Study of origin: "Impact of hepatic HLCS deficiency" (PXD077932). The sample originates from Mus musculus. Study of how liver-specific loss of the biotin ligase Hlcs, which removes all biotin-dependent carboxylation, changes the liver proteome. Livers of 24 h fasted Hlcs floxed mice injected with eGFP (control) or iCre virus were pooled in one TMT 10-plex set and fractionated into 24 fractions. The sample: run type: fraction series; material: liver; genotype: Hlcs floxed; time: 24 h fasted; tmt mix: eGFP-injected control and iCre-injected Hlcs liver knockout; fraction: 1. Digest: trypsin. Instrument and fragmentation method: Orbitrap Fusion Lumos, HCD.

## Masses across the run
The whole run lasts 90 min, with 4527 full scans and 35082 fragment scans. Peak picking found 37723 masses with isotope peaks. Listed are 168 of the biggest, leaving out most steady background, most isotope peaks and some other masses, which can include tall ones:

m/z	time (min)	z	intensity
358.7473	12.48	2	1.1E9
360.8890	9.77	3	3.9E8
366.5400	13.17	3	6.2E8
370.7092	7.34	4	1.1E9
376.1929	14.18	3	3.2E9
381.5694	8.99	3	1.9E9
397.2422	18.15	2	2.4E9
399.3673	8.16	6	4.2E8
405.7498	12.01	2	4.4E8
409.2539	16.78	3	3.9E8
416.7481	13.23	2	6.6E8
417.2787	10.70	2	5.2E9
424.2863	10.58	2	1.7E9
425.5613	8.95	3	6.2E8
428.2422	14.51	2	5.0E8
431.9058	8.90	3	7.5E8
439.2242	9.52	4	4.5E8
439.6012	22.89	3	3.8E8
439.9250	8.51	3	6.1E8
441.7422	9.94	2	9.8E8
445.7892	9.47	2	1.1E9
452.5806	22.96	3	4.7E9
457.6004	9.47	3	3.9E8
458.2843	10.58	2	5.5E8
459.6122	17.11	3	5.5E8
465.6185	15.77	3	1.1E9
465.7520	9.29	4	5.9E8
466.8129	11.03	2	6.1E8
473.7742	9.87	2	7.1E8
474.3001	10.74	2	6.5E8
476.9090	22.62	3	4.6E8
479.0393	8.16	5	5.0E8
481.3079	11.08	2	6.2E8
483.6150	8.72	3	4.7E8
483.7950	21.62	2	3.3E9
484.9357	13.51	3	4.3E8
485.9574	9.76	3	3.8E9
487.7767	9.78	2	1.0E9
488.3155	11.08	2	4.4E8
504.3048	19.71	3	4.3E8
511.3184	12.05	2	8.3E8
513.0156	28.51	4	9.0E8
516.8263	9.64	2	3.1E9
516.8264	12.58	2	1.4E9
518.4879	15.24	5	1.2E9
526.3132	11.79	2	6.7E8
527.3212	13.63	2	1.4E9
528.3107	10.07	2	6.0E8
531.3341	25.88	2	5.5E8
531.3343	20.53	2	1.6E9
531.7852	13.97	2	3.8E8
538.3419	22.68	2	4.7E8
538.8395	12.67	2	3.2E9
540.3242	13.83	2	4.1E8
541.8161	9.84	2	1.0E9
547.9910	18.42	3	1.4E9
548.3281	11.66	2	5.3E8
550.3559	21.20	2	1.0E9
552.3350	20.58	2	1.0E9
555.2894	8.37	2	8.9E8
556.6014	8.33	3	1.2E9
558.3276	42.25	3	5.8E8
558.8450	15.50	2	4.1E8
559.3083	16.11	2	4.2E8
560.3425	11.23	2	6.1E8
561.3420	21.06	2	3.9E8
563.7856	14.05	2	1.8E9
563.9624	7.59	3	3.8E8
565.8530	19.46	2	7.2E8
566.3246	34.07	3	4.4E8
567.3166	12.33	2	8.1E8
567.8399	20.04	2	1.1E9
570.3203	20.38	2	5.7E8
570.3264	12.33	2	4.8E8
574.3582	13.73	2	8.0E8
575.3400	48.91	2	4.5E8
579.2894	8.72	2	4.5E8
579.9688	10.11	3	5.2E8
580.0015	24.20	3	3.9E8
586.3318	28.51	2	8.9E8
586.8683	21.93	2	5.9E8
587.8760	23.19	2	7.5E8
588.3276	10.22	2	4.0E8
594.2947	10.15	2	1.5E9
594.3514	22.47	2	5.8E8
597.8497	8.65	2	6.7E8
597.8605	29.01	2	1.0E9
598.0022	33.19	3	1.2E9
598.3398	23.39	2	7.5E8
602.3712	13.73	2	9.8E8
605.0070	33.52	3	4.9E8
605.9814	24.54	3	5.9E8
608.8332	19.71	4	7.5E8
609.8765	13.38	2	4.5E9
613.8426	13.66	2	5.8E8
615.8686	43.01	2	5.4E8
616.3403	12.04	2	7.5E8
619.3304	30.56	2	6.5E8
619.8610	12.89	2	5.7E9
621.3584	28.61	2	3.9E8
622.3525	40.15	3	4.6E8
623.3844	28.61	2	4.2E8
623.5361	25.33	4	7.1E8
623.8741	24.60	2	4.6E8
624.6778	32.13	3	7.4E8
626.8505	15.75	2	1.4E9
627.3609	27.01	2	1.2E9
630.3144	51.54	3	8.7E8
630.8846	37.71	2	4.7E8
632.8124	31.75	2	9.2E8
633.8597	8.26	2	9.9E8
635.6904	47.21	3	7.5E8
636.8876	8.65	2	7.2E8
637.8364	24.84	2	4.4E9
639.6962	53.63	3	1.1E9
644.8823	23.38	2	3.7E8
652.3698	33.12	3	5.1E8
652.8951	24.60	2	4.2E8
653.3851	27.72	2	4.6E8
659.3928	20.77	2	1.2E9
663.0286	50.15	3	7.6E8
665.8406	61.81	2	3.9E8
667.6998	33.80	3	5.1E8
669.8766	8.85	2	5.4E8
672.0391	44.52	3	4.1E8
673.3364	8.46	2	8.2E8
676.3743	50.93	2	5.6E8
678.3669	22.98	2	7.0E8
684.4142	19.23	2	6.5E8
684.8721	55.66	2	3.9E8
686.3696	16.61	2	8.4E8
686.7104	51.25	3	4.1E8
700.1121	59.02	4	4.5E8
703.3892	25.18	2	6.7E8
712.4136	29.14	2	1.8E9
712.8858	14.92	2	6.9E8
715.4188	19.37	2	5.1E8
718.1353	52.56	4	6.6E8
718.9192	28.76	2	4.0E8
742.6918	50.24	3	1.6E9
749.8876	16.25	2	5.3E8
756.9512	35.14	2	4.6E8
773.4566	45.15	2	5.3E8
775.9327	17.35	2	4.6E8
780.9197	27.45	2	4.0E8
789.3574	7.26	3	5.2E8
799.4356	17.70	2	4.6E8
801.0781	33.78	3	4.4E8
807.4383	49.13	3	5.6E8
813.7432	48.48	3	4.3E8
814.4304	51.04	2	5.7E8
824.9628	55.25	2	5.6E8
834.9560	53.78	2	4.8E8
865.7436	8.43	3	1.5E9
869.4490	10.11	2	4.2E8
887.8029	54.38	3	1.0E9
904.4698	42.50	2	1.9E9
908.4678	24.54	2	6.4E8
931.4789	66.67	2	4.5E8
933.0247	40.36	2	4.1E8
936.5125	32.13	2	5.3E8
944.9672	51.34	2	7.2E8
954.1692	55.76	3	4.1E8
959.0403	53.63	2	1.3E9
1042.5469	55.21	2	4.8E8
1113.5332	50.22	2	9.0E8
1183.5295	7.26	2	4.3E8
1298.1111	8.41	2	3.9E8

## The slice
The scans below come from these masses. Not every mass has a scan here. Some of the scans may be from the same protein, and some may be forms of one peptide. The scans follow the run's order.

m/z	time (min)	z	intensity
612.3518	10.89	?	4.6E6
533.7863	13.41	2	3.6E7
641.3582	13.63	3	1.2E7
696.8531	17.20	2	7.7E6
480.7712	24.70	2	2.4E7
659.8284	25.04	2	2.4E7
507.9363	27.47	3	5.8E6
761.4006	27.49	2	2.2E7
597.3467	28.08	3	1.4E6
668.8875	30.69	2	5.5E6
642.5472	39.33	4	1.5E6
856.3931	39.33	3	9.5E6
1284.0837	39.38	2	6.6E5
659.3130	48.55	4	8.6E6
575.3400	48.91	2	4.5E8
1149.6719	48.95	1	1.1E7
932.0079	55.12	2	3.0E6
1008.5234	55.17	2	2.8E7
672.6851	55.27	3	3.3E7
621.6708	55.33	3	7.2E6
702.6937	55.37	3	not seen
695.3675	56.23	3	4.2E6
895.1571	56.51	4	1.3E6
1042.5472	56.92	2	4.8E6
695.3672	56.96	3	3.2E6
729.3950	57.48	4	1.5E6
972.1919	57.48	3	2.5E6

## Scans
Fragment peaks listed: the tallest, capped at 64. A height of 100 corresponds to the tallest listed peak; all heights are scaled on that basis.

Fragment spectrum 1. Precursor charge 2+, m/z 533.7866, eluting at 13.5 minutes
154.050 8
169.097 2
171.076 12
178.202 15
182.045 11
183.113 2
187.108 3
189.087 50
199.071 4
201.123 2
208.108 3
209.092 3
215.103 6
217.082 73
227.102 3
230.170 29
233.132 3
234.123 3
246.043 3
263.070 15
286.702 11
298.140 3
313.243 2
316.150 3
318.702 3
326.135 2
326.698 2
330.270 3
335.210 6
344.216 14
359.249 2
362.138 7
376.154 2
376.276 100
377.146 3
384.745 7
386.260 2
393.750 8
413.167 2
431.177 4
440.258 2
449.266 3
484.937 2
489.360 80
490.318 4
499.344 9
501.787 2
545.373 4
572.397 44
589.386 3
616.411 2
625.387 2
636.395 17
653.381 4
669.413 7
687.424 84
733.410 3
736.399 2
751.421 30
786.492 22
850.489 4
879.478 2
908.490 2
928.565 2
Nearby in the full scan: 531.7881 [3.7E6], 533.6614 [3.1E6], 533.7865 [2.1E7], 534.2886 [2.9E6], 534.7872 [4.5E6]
Annotated peaks: 187.108 = int. VD-CO, 189.087 = a2, 199.071 = b2-H2O, 215.103 = int. VD, 217.082 = b2, 230.170 = tag ion, 263.070 = int. DM[+15.9949], 298.140 = b3-H2O, 316.150 = b3, 359.249 = y1-NH3, 362.138 = int. VDM[+15.9949], 376.154 = int. DM[+15.9949]L, 376.276 = y1, 413.167 = b4-H2O, 431.177 = b4, 489.360 = y2, 501.787 = prec-CH4SO^2, 572.397 = y3-CH4SO, 636.395 = y3, 687.424 = y4-CH4SO, 733.410 = y4-H2O, 751.421 = y4, 786.492 = y5-CH4SO, 850.489 = y5
Potential peptides:
- SEVDM[+15.9949]LK[+229.1629]: 99%
Protein: Annexin A2 (Anxa2, P07356)

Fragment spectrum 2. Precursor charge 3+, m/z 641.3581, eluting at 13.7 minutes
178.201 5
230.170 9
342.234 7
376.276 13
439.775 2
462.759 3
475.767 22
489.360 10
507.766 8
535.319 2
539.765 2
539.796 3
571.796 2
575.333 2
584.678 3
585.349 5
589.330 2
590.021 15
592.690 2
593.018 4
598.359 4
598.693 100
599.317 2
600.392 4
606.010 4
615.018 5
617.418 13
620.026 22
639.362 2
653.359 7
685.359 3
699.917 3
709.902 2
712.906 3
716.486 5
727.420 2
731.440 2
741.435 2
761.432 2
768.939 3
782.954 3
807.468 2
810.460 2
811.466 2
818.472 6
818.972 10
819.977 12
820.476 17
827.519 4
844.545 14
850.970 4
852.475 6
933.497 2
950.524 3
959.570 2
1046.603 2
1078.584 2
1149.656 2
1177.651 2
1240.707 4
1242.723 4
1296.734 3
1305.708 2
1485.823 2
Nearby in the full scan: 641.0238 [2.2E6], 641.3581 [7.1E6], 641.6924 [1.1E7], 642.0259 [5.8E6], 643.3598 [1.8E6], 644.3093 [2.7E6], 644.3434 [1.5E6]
Annotated peaks: 230.170 = tag ion, 376.276 = y1, 489.360 = y2, 539.765 = b7^2, 600.392 = y3-NH3, 617.418 = y3, 620.026 = prec-CH4SO^3, 699.917 = y10^2, 716.486 = y4, 827.519 = y5-NH3, 844.545 = y5, 959.570 = y6, 1046.603 = y7, 1242.723 = y9
Potential peptides:
- [+229.1629]-M[+15.9949]M[+15.9949]RPVSDQVQIK[+229.1629]: 99%
Protein: PAT complex subunit CCDC47 (Ccdc47, Q9D024)

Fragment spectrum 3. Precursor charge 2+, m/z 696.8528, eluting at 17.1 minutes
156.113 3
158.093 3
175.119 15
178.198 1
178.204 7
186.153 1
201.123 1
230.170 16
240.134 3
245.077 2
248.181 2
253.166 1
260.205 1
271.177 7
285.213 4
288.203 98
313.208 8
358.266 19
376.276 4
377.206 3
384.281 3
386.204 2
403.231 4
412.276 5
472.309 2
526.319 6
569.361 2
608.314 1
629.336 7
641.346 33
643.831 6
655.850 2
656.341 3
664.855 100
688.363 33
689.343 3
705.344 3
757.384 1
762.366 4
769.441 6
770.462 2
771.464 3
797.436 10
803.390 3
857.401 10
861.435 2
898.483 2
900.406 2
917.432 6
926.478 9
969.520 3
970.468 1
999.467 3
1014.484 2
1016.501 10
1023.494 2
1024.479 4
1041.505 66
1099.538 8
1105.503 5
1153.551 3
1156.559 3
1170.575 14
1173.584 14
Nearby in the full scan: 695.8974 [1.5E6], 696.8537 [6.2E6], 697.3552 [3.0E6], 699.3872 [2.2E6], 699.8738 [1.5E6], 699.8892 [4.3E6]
Annotated peaks: 158.093 = y1-NH3, 175.119 = y1, 230.170 = tag ion, 271.177 = y2-NH3, 288.203 = y2, 377.206 = b1, 386.204 = y3-NH3, 403.231 = y3, 412.276 = b2-CH4SO, 526.319 = b3-CH4SO, 641.346 = b4-CH4SO, 664.855 = prec-CH4SO^2, 688.363 = y6, 705.344 = b4, 762.366 = b5, 797.436 = b6-CH4SO, 803.390 = y7, 861.435 = b6, 900.406 = y8-NH3, 917.432 = y8, 926.478 = b7-CH4SO, 999.467 = y9-NH3, 1016.501 = y9, 1041.505 = b8-CH4SO, 1105.503 = b8
Potential peptides:
- [+229.1629]-M[+15.9949]VNDGVEDLR: 99%
Protein: Glutathione S-transferase P 1 (Gstp1, P19157) (or a close relative)

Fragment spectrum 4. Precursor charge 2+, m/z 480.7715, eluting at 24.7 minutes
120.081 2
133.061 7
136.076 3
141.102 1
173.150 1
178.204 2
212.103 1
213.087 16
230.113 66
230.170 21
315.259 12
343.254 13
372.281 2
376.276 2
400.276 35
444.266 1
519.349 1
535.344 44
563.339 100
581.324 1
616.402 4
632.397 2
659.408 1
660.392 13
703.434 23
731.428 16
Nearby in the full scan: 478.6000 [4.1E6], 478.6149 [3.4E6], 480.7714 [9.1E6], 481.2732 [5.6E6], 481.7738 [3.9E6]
Annotated peaks: 133.061 = y1, 136.076 = imm(Y), 212.103 = y2-H2O, 213.087 = y2-NH3, 230.113 = y2, 230.170 = tag ion, 315.259 = a1, 343.254 = b1, 372.281 = a2, 400.276 = b2, 535.344 = a3, 563.339 = b3, 632.397 = a4, 660.392 = b4, 703.434 = a5, 731.428 = b5
Potential peptides:
- [+229.1629]-IGYPAPN: 99%
Protein: Peroxiredoxin-1 (Prdx1, P35700)

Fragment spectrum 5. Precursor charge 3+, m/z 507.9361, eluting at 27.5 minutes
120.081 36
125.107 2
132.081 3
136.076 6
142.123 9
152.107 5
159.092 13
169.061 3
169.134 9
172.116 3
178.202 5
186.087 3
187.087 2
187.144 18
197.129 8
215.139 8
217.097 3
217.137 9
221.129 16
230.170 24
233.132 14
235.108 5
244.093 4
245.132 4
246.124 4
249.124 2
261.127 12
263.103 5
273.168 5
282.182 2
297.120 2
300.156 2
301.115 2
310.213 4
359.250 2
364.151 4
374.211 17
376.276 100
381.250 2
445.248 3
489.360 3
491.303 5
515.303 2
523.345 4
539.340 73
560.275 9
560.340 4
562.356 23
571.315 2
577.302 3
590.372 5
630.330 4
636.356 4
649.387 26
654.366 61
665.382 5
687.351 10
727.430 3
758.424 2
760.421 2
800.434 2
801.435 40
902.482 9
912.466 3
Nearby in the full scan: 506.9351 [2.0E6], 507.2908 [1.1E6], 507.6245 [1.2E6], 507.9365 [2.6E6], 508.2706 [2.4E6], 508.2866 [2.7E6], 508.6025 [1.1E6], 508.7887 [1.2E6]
Annotated peaks: 159.092 = imm(W), 197.129 = b2-CH4SO, 230.170 = tag ion, 233.132 = a2, 261.127 = b2, 273.168 = y2-NH3^2, 300.156 = int. LAD, 301.115 = int. DQG, 310.213 = b3-CH4SO, 359.250 = y1-NH3, 374.211 = b3, 376.276 = y1, 381.250 = b4-CH4SO, 445.248 = b4, 560.275 = b5, 562.356 = y2, 649.387 = y3, 760.421 = y4-NH3
Potential peptides:
- M[+15.9949]LLADQGQSWK[+229.1629]: 99%
Protein: Glutathione S-transferase P 1 (Gstp1, P19157) (or a close relative)

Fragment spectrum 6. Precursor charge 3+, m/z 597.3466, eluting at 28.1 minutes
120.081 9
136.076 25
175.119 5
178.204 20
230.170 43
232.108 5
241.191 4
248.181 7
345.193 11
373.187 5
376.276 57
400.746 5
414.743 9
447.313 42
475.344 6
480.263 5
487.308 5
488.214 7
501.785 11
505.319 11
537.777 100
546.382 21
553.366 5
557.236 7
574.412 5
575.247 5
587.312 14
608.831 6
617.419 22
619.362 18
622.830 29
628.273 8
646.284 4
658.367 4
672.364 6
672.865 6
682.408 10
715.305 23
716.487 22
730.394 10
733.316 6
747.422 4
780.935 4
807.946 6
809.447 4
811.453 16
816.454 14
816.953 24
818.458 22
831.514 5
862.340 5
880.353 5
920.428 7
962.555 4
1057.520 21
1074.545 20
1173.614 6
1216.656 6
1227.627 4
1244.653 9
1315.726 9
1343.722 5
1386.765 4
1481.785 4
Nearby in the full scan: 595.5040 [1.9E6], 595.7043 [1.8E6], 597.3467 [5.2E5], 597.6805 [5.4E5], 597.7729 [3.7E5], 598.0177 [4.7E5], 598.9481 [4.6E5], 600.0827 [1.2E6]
Annotated peaks: 230.170 = tag ion, 376.276 = y1, 414.743 = b5^2, 447.313 = y2, 480.263 = b6^2, 537.777 = b7^2, 546.382 = y3, 553.366 = b3-NH3, 587.312 = b8^2, 617.419 = y4, 622.830 = b9^2, 672.364 = b10^2, 672.865 = b10^2 13C, 682.408 = b4-NH3, 716.487 = y5, 811.453 = b5-NH3, 831.514 = y6, 962.555 = y7, 1057.520 = b7-NH3, 1074.545 = b7, 1173.614 = b8, 1216.656 = a9, 1227.627 = b9-NH3, 1244.653 = b9, 1315.726 = a10, 1343.722 = b10
Potential peptides:
- [+229.1629]-LAREEMDVAVAK[+229.1629]: 99%
Protein: Bifunctional coenzyme A synthase (Coasy, Q9DBL7)

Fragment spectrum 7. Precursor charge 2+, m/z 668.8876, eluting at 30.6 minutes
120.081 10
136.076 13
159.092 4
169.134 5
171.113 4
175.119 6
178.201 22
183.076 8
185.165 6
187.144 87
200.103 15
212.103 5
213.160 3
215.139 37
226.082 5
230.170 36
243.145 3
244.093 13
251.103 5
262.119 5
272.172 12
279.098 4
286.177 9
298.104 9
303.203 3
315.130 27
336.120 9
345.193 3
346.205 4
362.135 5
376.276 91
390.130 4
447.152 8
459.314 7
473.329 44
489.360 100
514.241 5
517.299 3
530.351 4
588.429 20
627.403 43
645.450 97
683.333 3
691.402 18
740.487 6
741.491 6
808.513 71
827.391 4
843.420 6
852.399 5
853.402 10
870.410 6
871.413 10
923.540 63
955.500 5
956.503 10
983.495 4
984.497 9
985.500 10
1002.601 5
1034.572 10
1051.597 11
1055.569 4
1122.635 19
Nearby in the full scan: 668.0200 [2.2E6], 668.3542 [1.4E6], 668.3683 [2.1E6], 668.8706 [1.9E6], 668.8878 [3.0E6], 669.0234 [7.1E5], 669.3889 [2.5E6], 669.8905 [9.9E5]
Annotated peaks: 136.076 = imm(Y), 185.165 = int. VL-CO, 187.144 = a2, 200.103 = int. AQ, 213.160 = int. VL, 215.139 = b2, 230.170 = tag ion, 244.093 = int. QD, 251.103 = int. DY-CO, 279.098 = int. DY, 286.177 = b3, 315.130 = int. AQD, 336.120 = int. DYG, 376.276 = y1, 489.360 = y2, 517.299 = y7-H2O^2, 588.429 = y3, 645.450 = y4, 808.513 = y5, 923.540 = y6, 1034.572 = y7-NH3, 1051.597 = y7, 1122.635 = y8
Potential peptides:
- TIAQDYGVLK[+229.1629]: 99%
Protein: Peroxiredoxin-1 (Prdx1, P35700)

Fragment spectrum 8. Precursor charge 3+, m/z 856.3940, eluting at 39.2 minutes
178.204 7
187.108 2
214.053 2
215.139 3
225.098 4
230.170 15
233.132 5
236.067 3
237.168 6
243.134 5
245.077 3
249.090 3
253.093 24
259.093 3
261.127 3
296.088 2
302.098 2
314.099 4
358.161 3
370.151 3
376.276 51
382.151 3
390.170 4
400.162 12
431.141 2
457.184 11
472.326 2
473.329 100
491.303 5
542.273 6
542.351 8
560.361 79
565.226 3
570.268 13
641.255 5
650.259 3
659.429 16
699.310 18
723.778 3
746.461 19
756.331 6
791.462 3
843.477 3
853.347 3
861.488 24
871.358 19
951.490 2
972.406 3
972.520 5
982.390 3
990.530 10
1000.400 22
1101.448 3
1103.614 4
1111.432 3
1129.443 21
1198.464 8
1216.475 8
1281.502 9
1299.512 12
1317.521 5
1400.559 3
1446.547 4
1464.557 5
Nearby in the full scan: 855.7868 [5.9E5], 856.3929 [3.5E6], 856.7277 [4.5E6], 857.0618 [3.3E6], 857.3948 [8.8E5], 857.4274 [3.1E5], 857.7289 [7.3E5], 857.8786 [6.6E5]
Annotated peaks: 187.108 = int. SV, 215.139 = int. LE-CO, 225.098 = a2, 230.170 = tag ion, 233.132 = int. M[+15.9949]L-CO, 237.168 = y2^2, 243.134 = int. LE, 245.077 = int. DE, 249.090 = int. TM[+15.9949], 253.093 = b2, 259.093 = int. EE, 261.127 = int. M[+15.9949]L, 302.098 = int. EGD, 358.161 = int. LED, 376.276 = y1, 382.151 = b3-H2O, 390.170 = int. M[+15.9949]LE, 400.162 = b3, 431.141 = int. EGDE, 457.184 = b4, 473.329 = y2, 542.273 = a5, 542.351 = y3-H2O, 560.361 = y3, 565.226 = b10^2, 570.268 = b5, 650.259 = b12-H2O^2, 659.429 = y4, 699.310 = b6, 723.778 = b13-H2O^2, 746.461 = y5, 756.331 = b7, 843.477 = y6-H2O, 853.347 = b8-H2O, 861.488 = y6, 871.358 = b8, 972.406 = a9, 972.520 = y7-H2O, 982.390 = b9-H2O, 990.530 = y7, 1000.400 = b9, 1101.448 = a10, 1103.614 = y8, 1111.432 = b10-H2O, 1129.443 = b10, 1198.464 = b11-H2O, 1216.475 = b11, 1299.512 = b12-H2O, 1317.521 = b12, 1400.559 = b13-CH4SO, 1446.547 = b13-H2O, 1464.557 = b13
Potential peptides:
- DHFGLEGDEESTM[+15.9949]LEDSVSPK[+229.1629]: 99%
Protein: Talin-1 (Tln1, P26039)

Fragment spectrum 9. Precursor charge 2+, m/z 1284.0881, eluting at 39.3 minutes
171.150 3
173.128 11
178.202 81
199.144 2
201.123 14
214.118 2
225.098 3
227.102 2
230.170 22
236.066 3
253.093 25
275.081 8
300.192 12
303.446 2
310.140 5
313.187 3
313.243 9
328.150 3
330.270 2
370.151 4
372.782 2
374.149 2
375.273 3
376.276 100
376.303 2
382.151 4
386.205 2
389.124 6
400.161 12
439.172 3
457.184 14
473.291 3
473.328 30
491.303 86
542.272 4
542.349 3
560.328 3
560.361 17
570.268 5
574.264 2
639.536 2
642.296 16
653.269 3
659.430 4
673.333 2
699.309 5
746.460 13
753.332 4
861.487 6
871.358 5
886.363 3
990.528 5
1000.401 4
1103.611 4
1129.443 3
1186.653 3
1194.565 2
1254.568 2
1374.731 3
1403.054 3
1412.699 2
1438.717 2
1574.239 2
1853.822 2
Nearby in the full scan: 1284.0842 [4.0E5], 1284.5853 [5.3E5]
Same neutral mass as scan 8, at another charge and at about the same time. Recurring here: that scan's y1, y2, y3, y4, y5, y6, y7 and y8.
Annotated peaks: 225.098 = a2, 230.170 = tag ion, 253.093 = b2, 376.276 = y1, 382.151 = b3-H2O, 400.161 = b3, 439.172 = b4-H2O, 457.184 = b4, 473.328 = y2, 542.272 = a5, 542.349 = y3-H2O, 560.361 = y3, 570.268 = b5, 659.430 = y4, 699.309 = b6, 746.460 = y5, 861.487 = y6, 871.358 = b8, 990.528 = y7, 1000.401 = b9, 1103.611 = y8, 1129.443 = b10, 1186.653 = y9-CH4SO, 1374.731 = y11-CH4SO, 1438.717 = y11
Potential peptides:
- DHFGLEGDEESTM[+15.9949]LEDSVSPK[+229.1629]: 99%
Protein: Talin-1 (Tln1, P26039)

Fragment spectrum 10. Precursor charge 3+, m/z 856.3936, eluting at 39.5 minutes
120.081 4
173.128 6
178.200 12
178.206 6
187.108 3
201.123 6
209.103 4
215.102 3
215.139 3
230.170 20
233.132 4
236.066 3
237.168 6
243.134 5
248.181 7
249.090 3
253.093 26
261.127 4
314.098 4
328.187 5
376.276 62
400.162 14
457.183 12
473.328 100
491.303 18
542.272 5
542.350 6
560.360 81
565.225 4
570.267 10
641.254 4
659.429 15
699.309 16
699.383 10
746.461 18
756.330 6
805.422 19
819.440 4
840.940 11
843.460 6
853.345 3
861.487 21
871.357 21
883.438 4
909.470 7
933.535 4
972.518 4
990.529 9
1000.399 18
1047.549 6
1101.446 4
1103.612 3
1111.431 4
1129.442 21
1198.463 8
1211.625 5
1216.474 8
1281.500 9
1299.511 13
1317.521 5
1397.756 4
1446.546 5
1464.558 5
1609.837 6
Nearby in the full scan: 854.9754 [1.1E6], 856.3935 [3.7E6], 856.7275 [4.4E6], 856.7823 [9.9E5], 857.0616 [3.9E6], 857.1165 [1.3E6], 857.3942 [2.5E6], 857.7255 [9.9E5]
Same precursor as scan 8 and at about the same time. Shared peaks include scan 8's y2, y2^2, y3, y4, y5, y6, y7 and y8.
Annotated peaks: 120.081 = imm(F), 187.108 = int. SV, 215.139 = int. LE-CO, 230.170 = tag ion, 233.132 = int. M[+15.9949]L-CO, 237.168 = y2^2, 243.134 = int. LE, 249.090 = int. TM[+15.9949], 253.093 = b2, 261.127 = int. M[+15.9949]L, 376.276 = y1, 400.162 = b3, 457.183 = b4, 473.328 = y2, 542.272 = a5, 542.350 = y3-H2O, 560.360 = y3, 565.225 = b10^2, 570.267 = b5, 659.429 = y4, 699.309 = b6, 746.461 = y5, 756.330 = b7, 853.345 = b8-H2O, 861.487 = y6, 871.357 = b8, 972.518 = y7-H2O, 990.529 = y7, 1000.399 = b9, 1101.446 = a10, 1103.612 = y8, 1111.431 = b10-H2O, 1129.442 = b10, 1198.463 = b11-H2O, 1216.474 = b11, 1299.511 = b12-H2O, 1317.521 = b12, 1446.546 = b13-H2O, 1464.558 = b13
Potential peptides:
- DHFGLEGDEESTM[+15.9949]LEDSVSPK[+229.1629]: 99%
Protein: Talin-1 (Tln1, P26039)

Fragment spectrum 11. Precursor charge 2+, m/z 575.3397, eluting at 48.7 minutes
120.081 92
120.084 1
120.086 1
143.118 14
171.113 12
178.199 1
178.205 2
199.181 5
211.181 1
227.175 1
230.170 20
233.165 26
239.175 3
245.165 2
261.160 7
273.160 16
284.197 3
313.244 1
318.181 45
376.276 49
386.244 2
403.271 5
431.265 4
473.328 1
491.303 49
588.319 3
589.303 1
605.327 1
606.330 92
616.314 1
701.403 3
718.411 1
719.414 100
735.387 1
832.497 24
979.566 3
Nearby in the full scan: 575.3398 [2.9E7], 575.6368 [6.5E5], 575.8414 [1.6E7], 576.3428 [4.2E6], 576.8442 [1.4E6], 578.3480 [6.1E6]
Annotated peaks: 120.081 = imm(F), 143.118 = a2, 171.113 = b2, 199.181 = int. II-CO, 227.175 = int. II, 230.170 = tag ion, 233.165 = int. LF-CO, 261.160 = int. LF, 318.181 = b3, 376.276 = y1, 403.271 = a4, 431.265 = b4, 491.303 = y2, 588.319 = y3-H2O, 589.303 = y3-NH3, 606.330 = y3, 701.403 = y4-H2O, 719.414 = y4, 832.497 = y5, 979.566 = y6
Potential peptides:
- GLFIIDDK[+229.1629]: 99%
Protein: Peroxiredoxin-1 (Prdx1, P35700) (or a close relative)

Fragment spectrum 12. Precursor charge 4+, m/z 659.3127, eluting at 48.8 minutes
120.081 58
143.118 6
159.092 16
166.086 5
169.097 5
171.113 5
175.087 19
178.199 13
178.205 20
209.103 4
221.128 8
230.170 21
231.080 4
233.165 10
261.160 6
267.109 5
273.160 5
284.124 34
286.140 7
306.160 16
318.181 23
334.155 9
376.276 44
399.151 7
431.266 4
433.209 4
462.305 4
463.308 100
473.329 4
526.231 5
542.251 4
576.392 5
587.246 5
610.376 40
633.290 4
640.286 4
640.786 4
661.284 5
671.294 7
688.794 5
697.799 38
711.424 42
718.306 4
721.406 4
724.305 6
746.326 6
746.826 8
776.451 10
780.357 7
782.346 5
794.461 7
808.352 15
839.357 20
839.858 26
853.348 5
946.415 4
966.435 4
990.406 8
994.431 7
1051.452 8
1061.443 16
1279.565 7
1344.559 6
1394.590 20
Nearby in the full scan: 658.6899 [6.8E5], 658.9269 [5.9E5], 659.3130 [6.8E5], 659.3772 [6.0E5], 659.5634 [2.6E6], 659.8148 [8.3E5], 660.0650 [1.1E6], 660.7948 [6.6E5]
Annotated peaks: 120.081 = imm(F), 143.118 = int. GL-CO, 159.092 = imm(W), 169.097 = int. PA, 171.113 = int. GL, 209.103 = int. AH, 230.170 = tag ion, 267.109 = int. HE, 284.124 = int. DPA, 286.140 = int. GLD, 306.160 = a2, 334.155 = b2, 376.276 = y1, 399.151 = int. DDPA, 463.308 = y2, 526.231 = b8^2, 542.251 = b4, 610.376 = y3, 640.286 = b10^2, 640.786 = b10^2 13C, 671.294 = b5, 688.794 = b11-H2O^2, 697.799 = b11^2, 711.424 = y4, 746.326 = b12^2, 746.826 = b12^2 13C, 780.357 = a6, 794.461 = y5-CH4SO, 808.352 = b6, 839.357 = b14^2, 839.858 = b14^2 13C, 966.435 = a7, 994.431 = b7, 1051.452 = b8, 1279.565 = b10, 1394.590 = b11
Potential peptides:
- FWAHEHWGLDDPADVM[+15.9949]TFSK[+229.1629]: 99%
Protein: 4-aminobutyrate aminotransferase, mitochondrial (Abat, P61922)

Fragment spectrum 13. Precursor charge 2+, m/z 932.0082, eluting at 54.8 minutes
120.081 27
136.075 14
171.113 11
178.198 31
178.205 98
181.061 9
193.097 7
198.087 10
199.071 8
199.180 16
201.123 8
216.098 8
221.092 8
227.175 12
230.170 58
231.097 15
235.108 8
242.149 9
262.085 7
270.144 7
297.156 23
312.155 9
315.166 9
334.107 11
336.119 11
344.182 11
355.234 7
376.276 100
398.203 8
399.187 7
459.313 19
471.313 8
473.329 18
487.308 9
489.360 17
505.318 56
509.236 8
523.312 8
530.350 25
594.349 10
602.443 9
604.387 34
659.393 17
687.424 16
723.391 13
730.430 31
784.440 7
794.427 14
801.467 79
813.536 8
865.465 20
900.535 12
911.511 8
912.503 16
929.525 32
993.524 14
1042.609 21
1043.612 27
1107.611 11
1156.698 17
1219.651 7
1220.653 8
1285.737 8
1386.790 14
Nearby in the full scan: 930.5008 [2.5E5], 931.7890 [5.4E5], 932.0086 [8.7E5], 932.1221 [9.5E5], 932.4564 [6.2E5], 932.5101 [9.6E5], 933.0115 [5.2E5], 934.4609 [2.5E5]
Annotated peaks: 171.113 = b2, 230.170 = tag ion, 297.156 = b4-H2O, 315.166 = b4, 376.276 = y1, 459.313 = y2-CH4SO, 523.312 = y2, 530.350 = y3-CH4SO, 594.349 = y3, 659.393 = y4-CH4SO, 723.391 = y4, 730.430 = y5-CH4SO, 794.427 = y5, 801.467 = y6-CH4SO, 865.465 = y6, 929.525 = y7-CH4SO, 993.524 = y7, 1042.609 = y8-CH4SO, 1043.612 = y8-CH4SO 13C
Potential peptides:
- VAGSVTELIQAAEAM[+15.9949]K[+229.1629]: 98%
Protein: Talin-1 (Tln1, P26039)

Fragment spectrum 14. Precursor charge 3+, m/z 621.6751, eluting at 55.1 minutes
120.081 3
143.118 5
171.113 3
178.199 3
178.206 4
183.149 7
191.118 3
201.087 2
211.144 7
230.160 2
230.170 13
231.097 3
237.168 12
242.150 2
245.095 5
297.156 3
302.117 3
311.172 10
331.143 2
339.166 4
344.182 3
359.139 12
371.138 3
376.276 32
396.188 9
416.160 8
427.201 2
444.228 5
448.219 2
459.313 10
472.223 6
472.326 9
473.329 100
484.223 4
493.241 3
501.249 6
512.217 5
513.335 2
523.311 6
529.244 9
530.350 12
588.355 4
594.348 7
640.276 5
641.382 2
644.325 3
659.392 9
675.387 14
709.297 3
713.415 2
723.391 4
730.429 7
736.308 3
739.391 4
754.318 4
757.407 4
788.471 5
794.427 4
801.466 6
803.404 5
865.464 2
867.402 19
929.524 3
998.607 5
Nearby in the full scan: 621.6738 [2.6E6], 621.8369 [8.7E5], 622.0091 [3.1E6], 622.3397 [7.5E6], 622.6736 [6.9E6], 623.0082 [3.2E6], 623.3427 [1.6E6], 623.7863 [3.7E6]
The same neutral mass as scan 13, at another charge and at about the same time. Shared peaks include that scan's b2, y1, y2, y3, y4, y5 and y6.
Annotated peaks: 143.118 = a2, 171.113 = b2, 230.170 = tag ion, 297.156 = b4-H2O, 376.276 = y1, 459.313 = y2-CH4SO, 523.311 = y2, 530.350 = y3-CH4SO, 594.348 = y3, 644.325 = b7, 659.392 = y4-CH4SO, 723.391 = y4, 730.429 = y5-CH4SO, 739.391 = b8-H2O, 757.407 = b8, 794.427 = y5, 801.466 = y6-CH4SO, 865.464 = y6, 929.524 = y7-CH4SO
Potential peptides:
- VAGSVTELIQAAEAM[+15.9949]K[+229.1629]: 99%
Protein: Talin-1 (Tln1, P26039)

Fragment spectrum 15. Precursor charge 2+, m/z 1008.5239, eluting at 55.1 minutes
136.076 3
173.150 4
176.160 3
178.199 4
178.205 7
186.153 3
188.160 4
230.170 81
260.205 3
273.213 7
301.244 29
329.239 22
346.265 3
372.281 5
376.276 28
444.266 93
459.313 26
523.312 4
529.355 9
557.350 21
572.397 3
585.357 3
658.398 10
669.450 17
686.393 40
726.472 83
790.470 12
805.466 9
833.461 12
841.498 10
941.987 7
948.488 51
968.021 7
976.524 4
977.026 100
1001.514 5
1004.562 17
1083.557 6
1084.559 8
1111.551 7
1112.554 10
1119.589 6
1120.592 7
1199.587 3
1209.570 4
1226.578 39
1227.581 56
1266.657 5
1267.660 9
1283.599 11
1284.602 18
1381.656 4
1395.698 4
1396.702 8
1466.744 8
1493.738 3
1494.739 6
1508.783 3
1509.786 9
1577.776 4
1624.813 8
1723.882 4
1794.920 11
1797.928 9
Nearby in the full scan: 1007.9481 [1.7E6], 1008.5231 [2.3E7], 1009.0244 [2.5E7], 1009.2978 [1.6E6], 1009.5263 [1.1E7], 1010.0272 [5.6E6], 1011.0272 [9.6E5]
Annotated peaks: 136.076 = imm(Y), 230.170 = tag ion, 301.244 = a1, 329.239 = b1, 376.276 = y1, 444.266 = b2, 459.313 = y2-CH4SO, 523.312 = y2, 529.355 = a3, 557.350 = b3, 572.397 = y3-CH4SO, 658.398 = a4, 669.450 = y4-CH4SO, 686.393 = b4, 726.472 = y5-CH4SO, 790.470 = y5, 805.466 = a5, 833.461 = b5, 841.498 = y6-CH4SO, 948.488 = b6, 976.524 = prec-CH4SO^2, 1004.562 = y7-CH4SO, 1083.557 = a7, 1111.551 = b7, 1112.554 = b7 13C, 1119.589 = y8-CH4SO, 1120.592 = y8-CH4SO 13C, 1226.578 = b8, 1227.581 = b8 13C, 1266.657 = y9-CH4SO, 1283.599 = b9, 1395.698 = y10-CH4SO, 1493.738 = b11, 1508.783 = y11-CH4SO
Potential peptides:
- [+229.1629]-VDIEFDYDGPLM[+15.9949]K[+229.1629]: 99%
Protein: 4-aminobutyrate aminotransferase, mitochondrial (Abat, P61922)

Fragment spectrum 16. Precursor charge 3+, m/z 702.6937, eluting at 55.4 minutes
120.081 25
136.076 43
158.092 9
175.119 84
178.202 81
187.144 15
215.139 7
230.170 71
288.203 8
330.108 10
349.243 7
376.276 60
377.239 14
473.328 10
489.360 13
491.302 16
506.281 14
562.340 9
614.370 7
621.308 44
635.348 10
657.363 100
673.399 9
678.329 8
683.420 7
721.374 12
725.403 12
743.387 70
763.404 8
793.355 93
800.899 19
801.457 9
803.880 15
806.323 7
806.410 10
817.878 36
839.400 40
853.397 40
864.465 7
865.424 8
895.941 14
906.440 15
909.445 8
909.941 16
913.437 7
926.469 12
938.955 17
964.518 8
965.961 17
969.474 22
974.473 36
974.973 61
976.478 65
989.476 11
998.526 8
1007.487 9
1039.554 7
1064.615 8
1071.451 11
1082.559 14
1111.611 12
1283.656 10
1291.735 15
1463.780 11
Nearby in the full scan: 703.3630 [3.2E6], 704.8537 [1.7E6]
Annotated peaks: no ion series assigned
Potential peptides: unknown

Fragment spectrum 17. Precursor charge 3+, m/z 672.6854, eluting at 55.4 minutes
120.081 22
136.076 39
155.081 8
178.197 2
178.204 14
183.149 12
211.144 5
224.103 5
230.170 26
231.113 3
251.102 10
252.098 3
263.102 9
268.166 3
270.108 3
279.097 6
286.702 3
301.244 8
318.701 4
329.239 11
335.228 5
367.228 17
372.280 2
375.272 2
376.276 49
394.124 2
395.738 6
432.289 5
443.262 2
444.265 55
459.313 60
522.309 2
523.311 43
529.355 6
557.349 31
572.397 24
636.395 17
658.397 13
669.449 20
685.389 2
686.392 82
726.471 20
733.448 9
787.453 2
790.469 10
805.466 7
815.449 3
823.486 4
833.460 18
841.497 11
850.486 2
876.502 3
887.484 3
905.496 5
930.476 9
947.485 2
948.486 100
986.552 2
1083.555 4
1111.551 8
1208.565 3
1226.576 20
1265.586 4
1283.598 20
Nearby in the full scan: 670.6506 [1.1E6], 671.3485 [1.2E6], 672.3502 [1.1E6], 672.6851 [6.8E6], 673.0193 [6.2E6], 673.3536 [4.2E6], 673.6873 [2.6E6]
Same neutral mass as scan 15, in a different charge state and at about the same time. Recurring here: that scan's b5, b6, b7, b8, b9, y1, y2 and y5.
Annotated peaks: 120.081 = imm(F), 136.076 = imm(Y), 155.081 = int. GP, 183.149 = int. PL-CO, 211.144 = int. PL, 230.170 = tag ion, 251.102 = int. DY-CO, 263.102 = int. FD, 268.166 = int. GPL, 270.108 = int. DGP, 279.097 = int. DY, 286.702 = y3-CH4SO^2, 301.244 = a1, 318.701 = y3^2, 329.239 = b1, 335.228 = y4-CH4SO^2, 367.228 = y4^2, 376.276 = y1, 394.124 = int. DYD, 395.738 = y5^2, 444.265 = b2, 459.313 = y2-CH4SO, 523.311 = y2, 529.355 = a3, 557.349 = b3, 572.397 = y3-CH4SO, 636.395 = y3, 658.397 = a4, 669.449 = y4-CH4SO, 686.392 = b4, 726.471 = y5-CH4SO, 733.448 = y4, 790.469 = y5, 805.466 = a5, 815.449 = b5-H2O, 833.460 = b5, 841.497 = y6-CH4SO, 887.484 = y6-H2O, 905.496 = y6, 930.476 = b6-H2O, 948.486 = b6, 1083.555 = a7, 1111.551 = b7, 1208.565 = b8-H2O, 1226.576 = b8, 1265.586 = b9-H2O, 1283.598 = b9
Potential peptides:
- [+229.1629]-VDIEFDYDGPLM[+15.9949]K[+229.1629]: 99%
Protein: 4-aminobutyrate aminotransferase, mitochondrial (Abat, P61922)

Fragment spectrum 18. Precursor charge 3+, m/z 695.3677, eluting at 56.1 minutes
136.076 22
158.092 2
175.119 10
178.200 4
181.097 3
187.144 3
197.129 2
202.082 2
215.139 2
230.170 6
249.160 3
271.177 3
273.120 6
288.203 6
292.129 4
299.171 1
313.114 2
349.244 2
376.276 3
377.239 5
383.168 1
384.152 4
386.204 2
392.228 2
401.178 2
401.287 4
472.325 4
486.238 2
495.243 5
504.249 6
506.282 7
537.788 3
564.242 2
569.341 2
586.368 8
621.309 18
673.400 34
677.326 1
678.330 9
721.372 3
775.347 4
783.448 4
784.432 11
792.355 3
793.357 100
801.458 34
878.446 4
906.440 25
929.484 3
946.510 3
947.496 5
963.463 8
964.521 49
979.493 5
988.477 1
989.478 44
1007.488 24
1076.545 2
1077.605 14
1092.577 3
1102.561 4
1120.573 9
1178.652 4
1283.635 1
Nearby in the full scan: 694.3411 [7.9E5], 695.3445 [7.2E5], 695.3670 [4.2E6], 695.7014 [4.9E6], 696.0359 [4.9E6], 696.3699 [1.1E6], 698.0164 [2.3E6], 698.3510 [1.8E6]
Annotated peaks: 136.076 = imm(Y), 158.092 = y1-NH3, 175.119 = y1, 187.144 = int. LT-CO, 197.129 = int. LT-H2O, 202.082 = int. SN, 215.139 = int. LT, 230.170 = tag ion, 271.177 = y2-NH3, 273.120 = int. SNA, 288.203 = y2, 292.129 = int. YQ, 299.171 = int. NAI, 349.244 = a1, 377.239 = b1, 386.204 = int. SNAI, 392.228 = y7-H2O^2, 401.178 = int. QSNA, 401.287 = y3, 472.325 = y4, 506.282 = b2, 569.341 = y5-NH3, 586.368 = y5, 621.309 = b3, 673.400 = y6, 678.330 = b4, 775.347 = b5-H2O, 783.448 = y7-H2O, 784.432 = y7-NH3, 793.357 = b5, 801.458 = y7, 878.446 = a6, 906.440 = b6, 946.510 = y8-H2O, 947.496 = y8-NH3, 964.521 = y8, 979.493 = a7, 989.478 = b7-H2O, 1007.488 = b7, 1077.605 = y9, 1092.577 = a8, 1102.561 = b8-H2O, 1120.573 = b8, 1178.652 = y10, 1283.635 = b9
Potential peptides:
- [+229.1629]-FEDGDLTLYQSNAILR: 99%
Protein: Glutathione S-transferase P 1 (Gstp1, P19157) (or a close relative)

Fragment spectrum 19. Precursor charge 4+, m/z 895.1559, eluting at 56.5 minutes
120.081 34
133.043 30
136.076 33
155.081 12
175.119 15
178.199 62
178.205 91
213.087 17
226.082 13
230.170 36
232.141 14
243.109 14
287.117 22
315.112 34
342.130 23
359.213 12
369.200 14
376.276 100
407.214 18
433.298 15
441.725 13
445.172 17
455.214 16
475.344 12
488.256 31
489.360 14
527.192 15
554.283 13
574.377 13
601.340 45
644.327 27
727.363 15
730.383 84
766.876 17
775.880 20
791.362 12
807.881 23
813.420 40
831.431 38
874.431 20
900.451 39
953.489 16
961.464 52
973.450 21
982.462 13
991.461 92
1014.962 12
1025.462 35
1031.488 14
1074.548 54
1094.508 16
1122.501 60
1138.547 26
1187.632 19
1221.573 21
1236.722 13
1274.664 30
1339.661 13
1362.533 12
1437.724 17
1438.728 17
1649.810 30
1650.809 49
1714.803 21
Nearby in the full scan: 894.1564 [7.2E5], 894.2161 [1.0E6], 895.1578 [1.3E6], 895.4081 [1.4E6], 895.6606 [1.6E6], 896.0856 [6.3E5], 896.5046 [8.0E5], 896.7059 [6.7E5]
Annotated peaks: 120.081 = imm(F), 133.043 = imm(C(cam)), 136.076 = imm(Y), 175.119 = y1, 230.170 = tag ion, 232.141 = y2, 315.112 = int. PGC[+57.0215], 359.213 = b1, 369.200 = y3, 488.256 = b2, 527.192 = int. PGC[+57.0215]PD, 601.340 = b3, 644.327 = y6, 727.363 = y7-CH4SO, 730.383 = b4, 791.362 = y7, 813.420 = b5-H2O, 831.431 = b5, 874.431 = y8-CH4SO, 961.464 = y9-CH4SO, 973.450 = b6-H2O, 991.461 = b6, 1025.462 = y9, 1074.548 = y10-CH4SO, 1094.508 = a7, 1122.501 = b7, 1138.547 = y10, 1187.632 = y11-CH4SO, 1221.573 = b8, 1274.664 = y12-CH4SO, 1437.724 = y13-CH4SO, 1438.728 = y13-CH4SO 13C, 1649.810 = y15-CH4SO, 1650.809 = y15-CH4SO 13C
Potential peptides:
- [+229.1629]-EELETC[+57.0215]MVNQSPGC[+57.0215]PDYSILSFM[+15.9949]GAFHGR: 99%
Protein: 4-aminobutyrate aminotransferase, mitochondrial (Abat, P61922)

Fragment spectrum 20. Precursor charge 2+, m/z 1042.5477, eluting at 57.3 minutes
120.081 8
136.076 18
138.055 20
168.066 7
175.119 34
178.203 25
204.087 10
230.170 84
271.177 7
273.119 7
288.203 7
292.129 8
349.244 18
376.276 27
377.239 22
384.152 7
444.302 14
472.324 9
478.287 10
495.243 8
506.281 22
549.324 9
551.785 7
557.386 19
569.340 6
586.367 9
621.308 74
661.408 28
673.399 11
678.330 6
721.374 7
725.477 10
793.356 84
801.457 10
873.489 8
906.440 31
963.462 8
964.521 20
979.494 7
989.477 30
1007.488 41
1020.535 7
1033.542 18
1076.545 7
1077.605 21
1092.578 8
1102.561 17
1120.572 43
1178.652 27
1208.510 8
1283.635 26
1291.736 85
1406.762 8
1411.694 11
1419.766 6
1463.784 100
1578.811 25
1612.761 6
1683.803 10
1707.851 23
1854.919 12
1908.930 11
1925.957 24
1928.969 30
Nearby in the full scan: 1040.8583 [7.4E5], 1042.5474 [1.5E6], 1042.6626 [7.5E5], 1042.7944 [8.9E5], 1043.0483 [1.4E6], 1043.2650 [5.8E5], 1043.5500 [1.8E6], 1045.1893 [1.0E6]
The same neutral mass as scan 18, at another charge. Recurring here: that scan's y2, y4, y5, y6, y7, y8, y9 and y10.
Annotated peaks: 120.081 = imm(F), 136.076 = imm(Y), 175.119 = y1, 230.170 = tag ion, 271.177 = y2-NH3, 273.119 = int. SNA, 288.203 = y2, 292.129 = int. YQ, 349.244 = a1, 377.239 = b1, 472.324 = y4, 478.287 = a2, 506.281 = b2, 569.340 = y5-NH3, 586.367 = y5, 621.308 = b3, 673.399 = y6, 678.330 = b4, 793.356 = b5, 801.457 = y7, 906.440 = b6, 964.521 = y8, 979.494 = a7, 989.477 = b7-H2O, 1007.488 = b7, 1033.542 = prec-H2O^2, 1077.605 = y9, 1092.578 = a8, 1102.561 = b8-H2O, 1120.572 = b8, 1178.652 = y10, 1283.635 = b9, 1291.736 = y11, 1406.762 = y12, 1411.694 = b10, 1463.784 = y13, 1578.811 = y14, 1612.761 = b12, 1683.803 = b13, 1707.851 = y15
Potential peptides:
- [+229.1629]-FEDGDLTLYQSNAILR: 99%
Protein: Glutathione S-transferase P 1 (Gstp1, P19157) (or a close relative)

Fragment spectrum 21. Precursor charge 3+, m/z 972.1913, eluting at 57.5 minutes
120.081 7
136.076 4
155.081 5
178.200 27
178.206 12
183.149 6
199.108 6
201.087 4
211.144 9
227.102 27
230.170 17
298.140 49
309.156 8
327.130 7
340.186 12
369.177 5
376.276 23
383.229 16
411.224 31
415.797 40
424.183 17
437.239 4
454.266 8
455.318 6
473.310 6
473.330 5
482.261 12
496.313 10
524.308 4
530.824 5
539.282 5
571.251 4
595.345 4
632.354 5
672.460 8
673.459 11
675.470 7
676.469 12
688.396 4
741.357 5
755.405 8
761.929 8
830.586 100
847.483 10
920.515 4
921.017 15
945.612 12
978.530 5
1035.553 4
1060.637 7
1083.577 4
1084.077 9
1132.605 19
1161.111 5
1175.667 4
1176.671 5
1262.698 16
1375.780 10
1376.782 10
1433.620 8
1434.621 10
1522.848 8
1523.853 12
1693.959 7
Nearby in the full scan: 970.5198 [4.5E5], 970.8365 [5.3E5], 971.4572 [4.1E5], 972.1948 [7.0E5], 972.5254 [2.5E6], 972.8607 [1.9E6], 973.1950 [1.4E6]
Annotated peaks: 120.081 = imm(F), 155.081 = int. GP, 183.149 = a2, 199.108 = int. PE-CO, 201.087 = int. EA, 211.144 = b2, 227.102 = int. PE, 230.170 = tag ion, 298.140 = int. PEA, 309.156 = int. PPN, 327.130 = int. PND, 340.186 = b3, 376.276 = y1, 383.229 = a4, 411.224 = b4, 415.797 = y3^2, 424.183 = int. PPND, 455.318 = int. PK[+229.1629], 473.310 = y4^2, 482.261 = int. PEALA, 496.313 = a5, 524.308 = b5, 530.824 = y5^2, 539.282 = int. PEALAG, 571.251 = int. PPNDF, 595.345 = b6, 688.396 = y8^2, 761.929 = y9^2, 830.586 = y3, 920.515 = y12^2, 945.612 = y4, 1060.637 = y5, 1083.577 = y15^2, 1084.077 = y15^2 13C, 1175.667 = y6, 1176.671 = y6 13C, 1262.698 = y7, 1375.780 = y8, 1376.782 = y8 13C, 1522.848 = y9, 1523.853 = y9 13C
Potential peptides:
- IPEALAGPPNDFGLFLSDDDPK[+229.1629]K[+229.1629]: 99%
Protein: Talin-1 (Tln1, P26039)

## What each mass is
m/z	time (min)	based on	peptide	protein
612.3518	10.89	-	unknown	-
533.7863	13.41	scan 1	SEVDM[+15.9949]LK[+229.1629]	Anxa2
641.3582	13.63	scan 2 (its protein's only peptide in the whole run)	[+229.1629]-M[+15.9949]M[+15.9949]RPVSDQVQIK[+229.1629]	Ccdc47 (rests on one peptide)
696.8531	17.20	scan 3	[+229.1629]-M[+15.9949]VNDGVEDLR	Gstp1 (or a close relative)
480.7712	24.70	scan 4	[+229.1629]-IGYPAPN	Prdx1
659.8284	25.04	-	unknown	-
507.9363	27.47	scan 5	M[+15.9949]LLADQGQSWK[+229.1629]	Gstp1 (or a close relative)
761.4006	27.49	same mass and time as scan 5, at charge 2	M[+15.9949]LLADQGQSWK[+229.1629]	Gstp1 (or a close relative)
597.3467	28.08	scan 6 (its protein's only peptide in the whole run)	[+229.1629]-LAREEMDVAVAK[+229.1629]	Coasy (rests on one peptide)
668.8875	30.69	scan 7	TIAQDYGVLK[+229.1629]	Prdx1
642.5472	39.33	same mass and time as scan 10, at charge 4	DHFGLEGDEESTM[+15.9949]LEDSVSPK[+229.1629]	Tln1
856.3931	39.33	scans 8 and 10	DHFGLEGDEESTM[+15.9949]LEDSVSPK[+229.1629]	Tln1
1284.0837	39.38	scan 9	DHFGLEGDEESTM[+15.9949]LEDSVSPK[+229.1629]	Tln1
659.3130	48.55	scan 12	FWAHEHWGLDDPADVM[+15.9949]TFSK[+229.1629]	Abat
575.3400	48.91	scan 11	GLFIIDDK[+229.1629]	Prdx1 (or a close relative)
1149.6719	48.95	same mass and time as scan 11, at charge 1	GLFIIDDK[+229.1629]	Prdx1 (or a close relative)
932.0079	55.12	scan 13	VAGSVTELIQAAEAM[+15.9949]K[+229.1629]	Tln1
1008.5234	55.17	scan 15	[+229.1629]-VDIEFDYDGPLM[+15.9949]K[+229.1629]	Abat
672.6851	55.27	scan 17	[+229.1629]-VDIEFDYDGPLM[+15.9949]K[+229.1629]	Abat
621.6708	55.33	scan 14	VAGSVTELIQAAEAM[+15.9949]K[+229.1629]	Tln1
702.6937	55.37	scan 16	unknown	-
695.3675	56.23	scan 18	[+229.1629]-FEDGDLTLYQSNAILR	Gstp1 (or a close relative)
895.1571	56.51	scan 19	[+229.1629]-EELETC[+57.0215]MVNQSPGC[+57.0215]PDYSILSFM[+15.9949]GAFHGR	Abat
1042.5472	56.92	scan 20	[+229.1629]-FEDGDLTLYQSNAILR	Gstp1 (or a close relative)
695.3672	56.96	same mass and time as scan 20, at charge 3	[+229.1629]-FEDGDLTLYQSNAILR	Gstp1 (or a close relative)
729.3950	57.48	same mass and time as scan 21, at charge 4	IPEALAGPPNDFGLFLSDDDPK[+229.1629]K[+229.1629]	Tln1
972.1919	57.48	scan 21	IPEALAGPPNDFGLFLSDDDPK[+229.1629]K[+229.1629]	Tln1

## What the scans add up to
- Scans 3, 5, 18 and 20: 3 peptides of Glutathione S-transferase P 1 (Gstp1, P19157). These scans cover residues 20-30, 56-71 and 92-101 of its 210 residues. Each could also come from a close relative.
- Scans 4, 7 and 11: 3 peptides of Peroxiredoxin-1 (Prdx1, P35700). These scans cover residues 8-14, 111-120 and 129-136 of its 199 residues. 1 of the peptides could also come from a close relative.
- Scans 8, 9, 10, 13, 14 and 21: 3 peptides of Talin-1 (Tln1, P26039). These scans cover residues 36-58, 407-427 and 2276-2291 of its 2541 residues.
- Scans 12, 15, 17 and 19: 3 peptides of 4-aminobutyrate aminotransferase, mitochondrial (Abat, P61922). These scans cover residues 35-47, 192-220 and 338-357 of its 500 residues.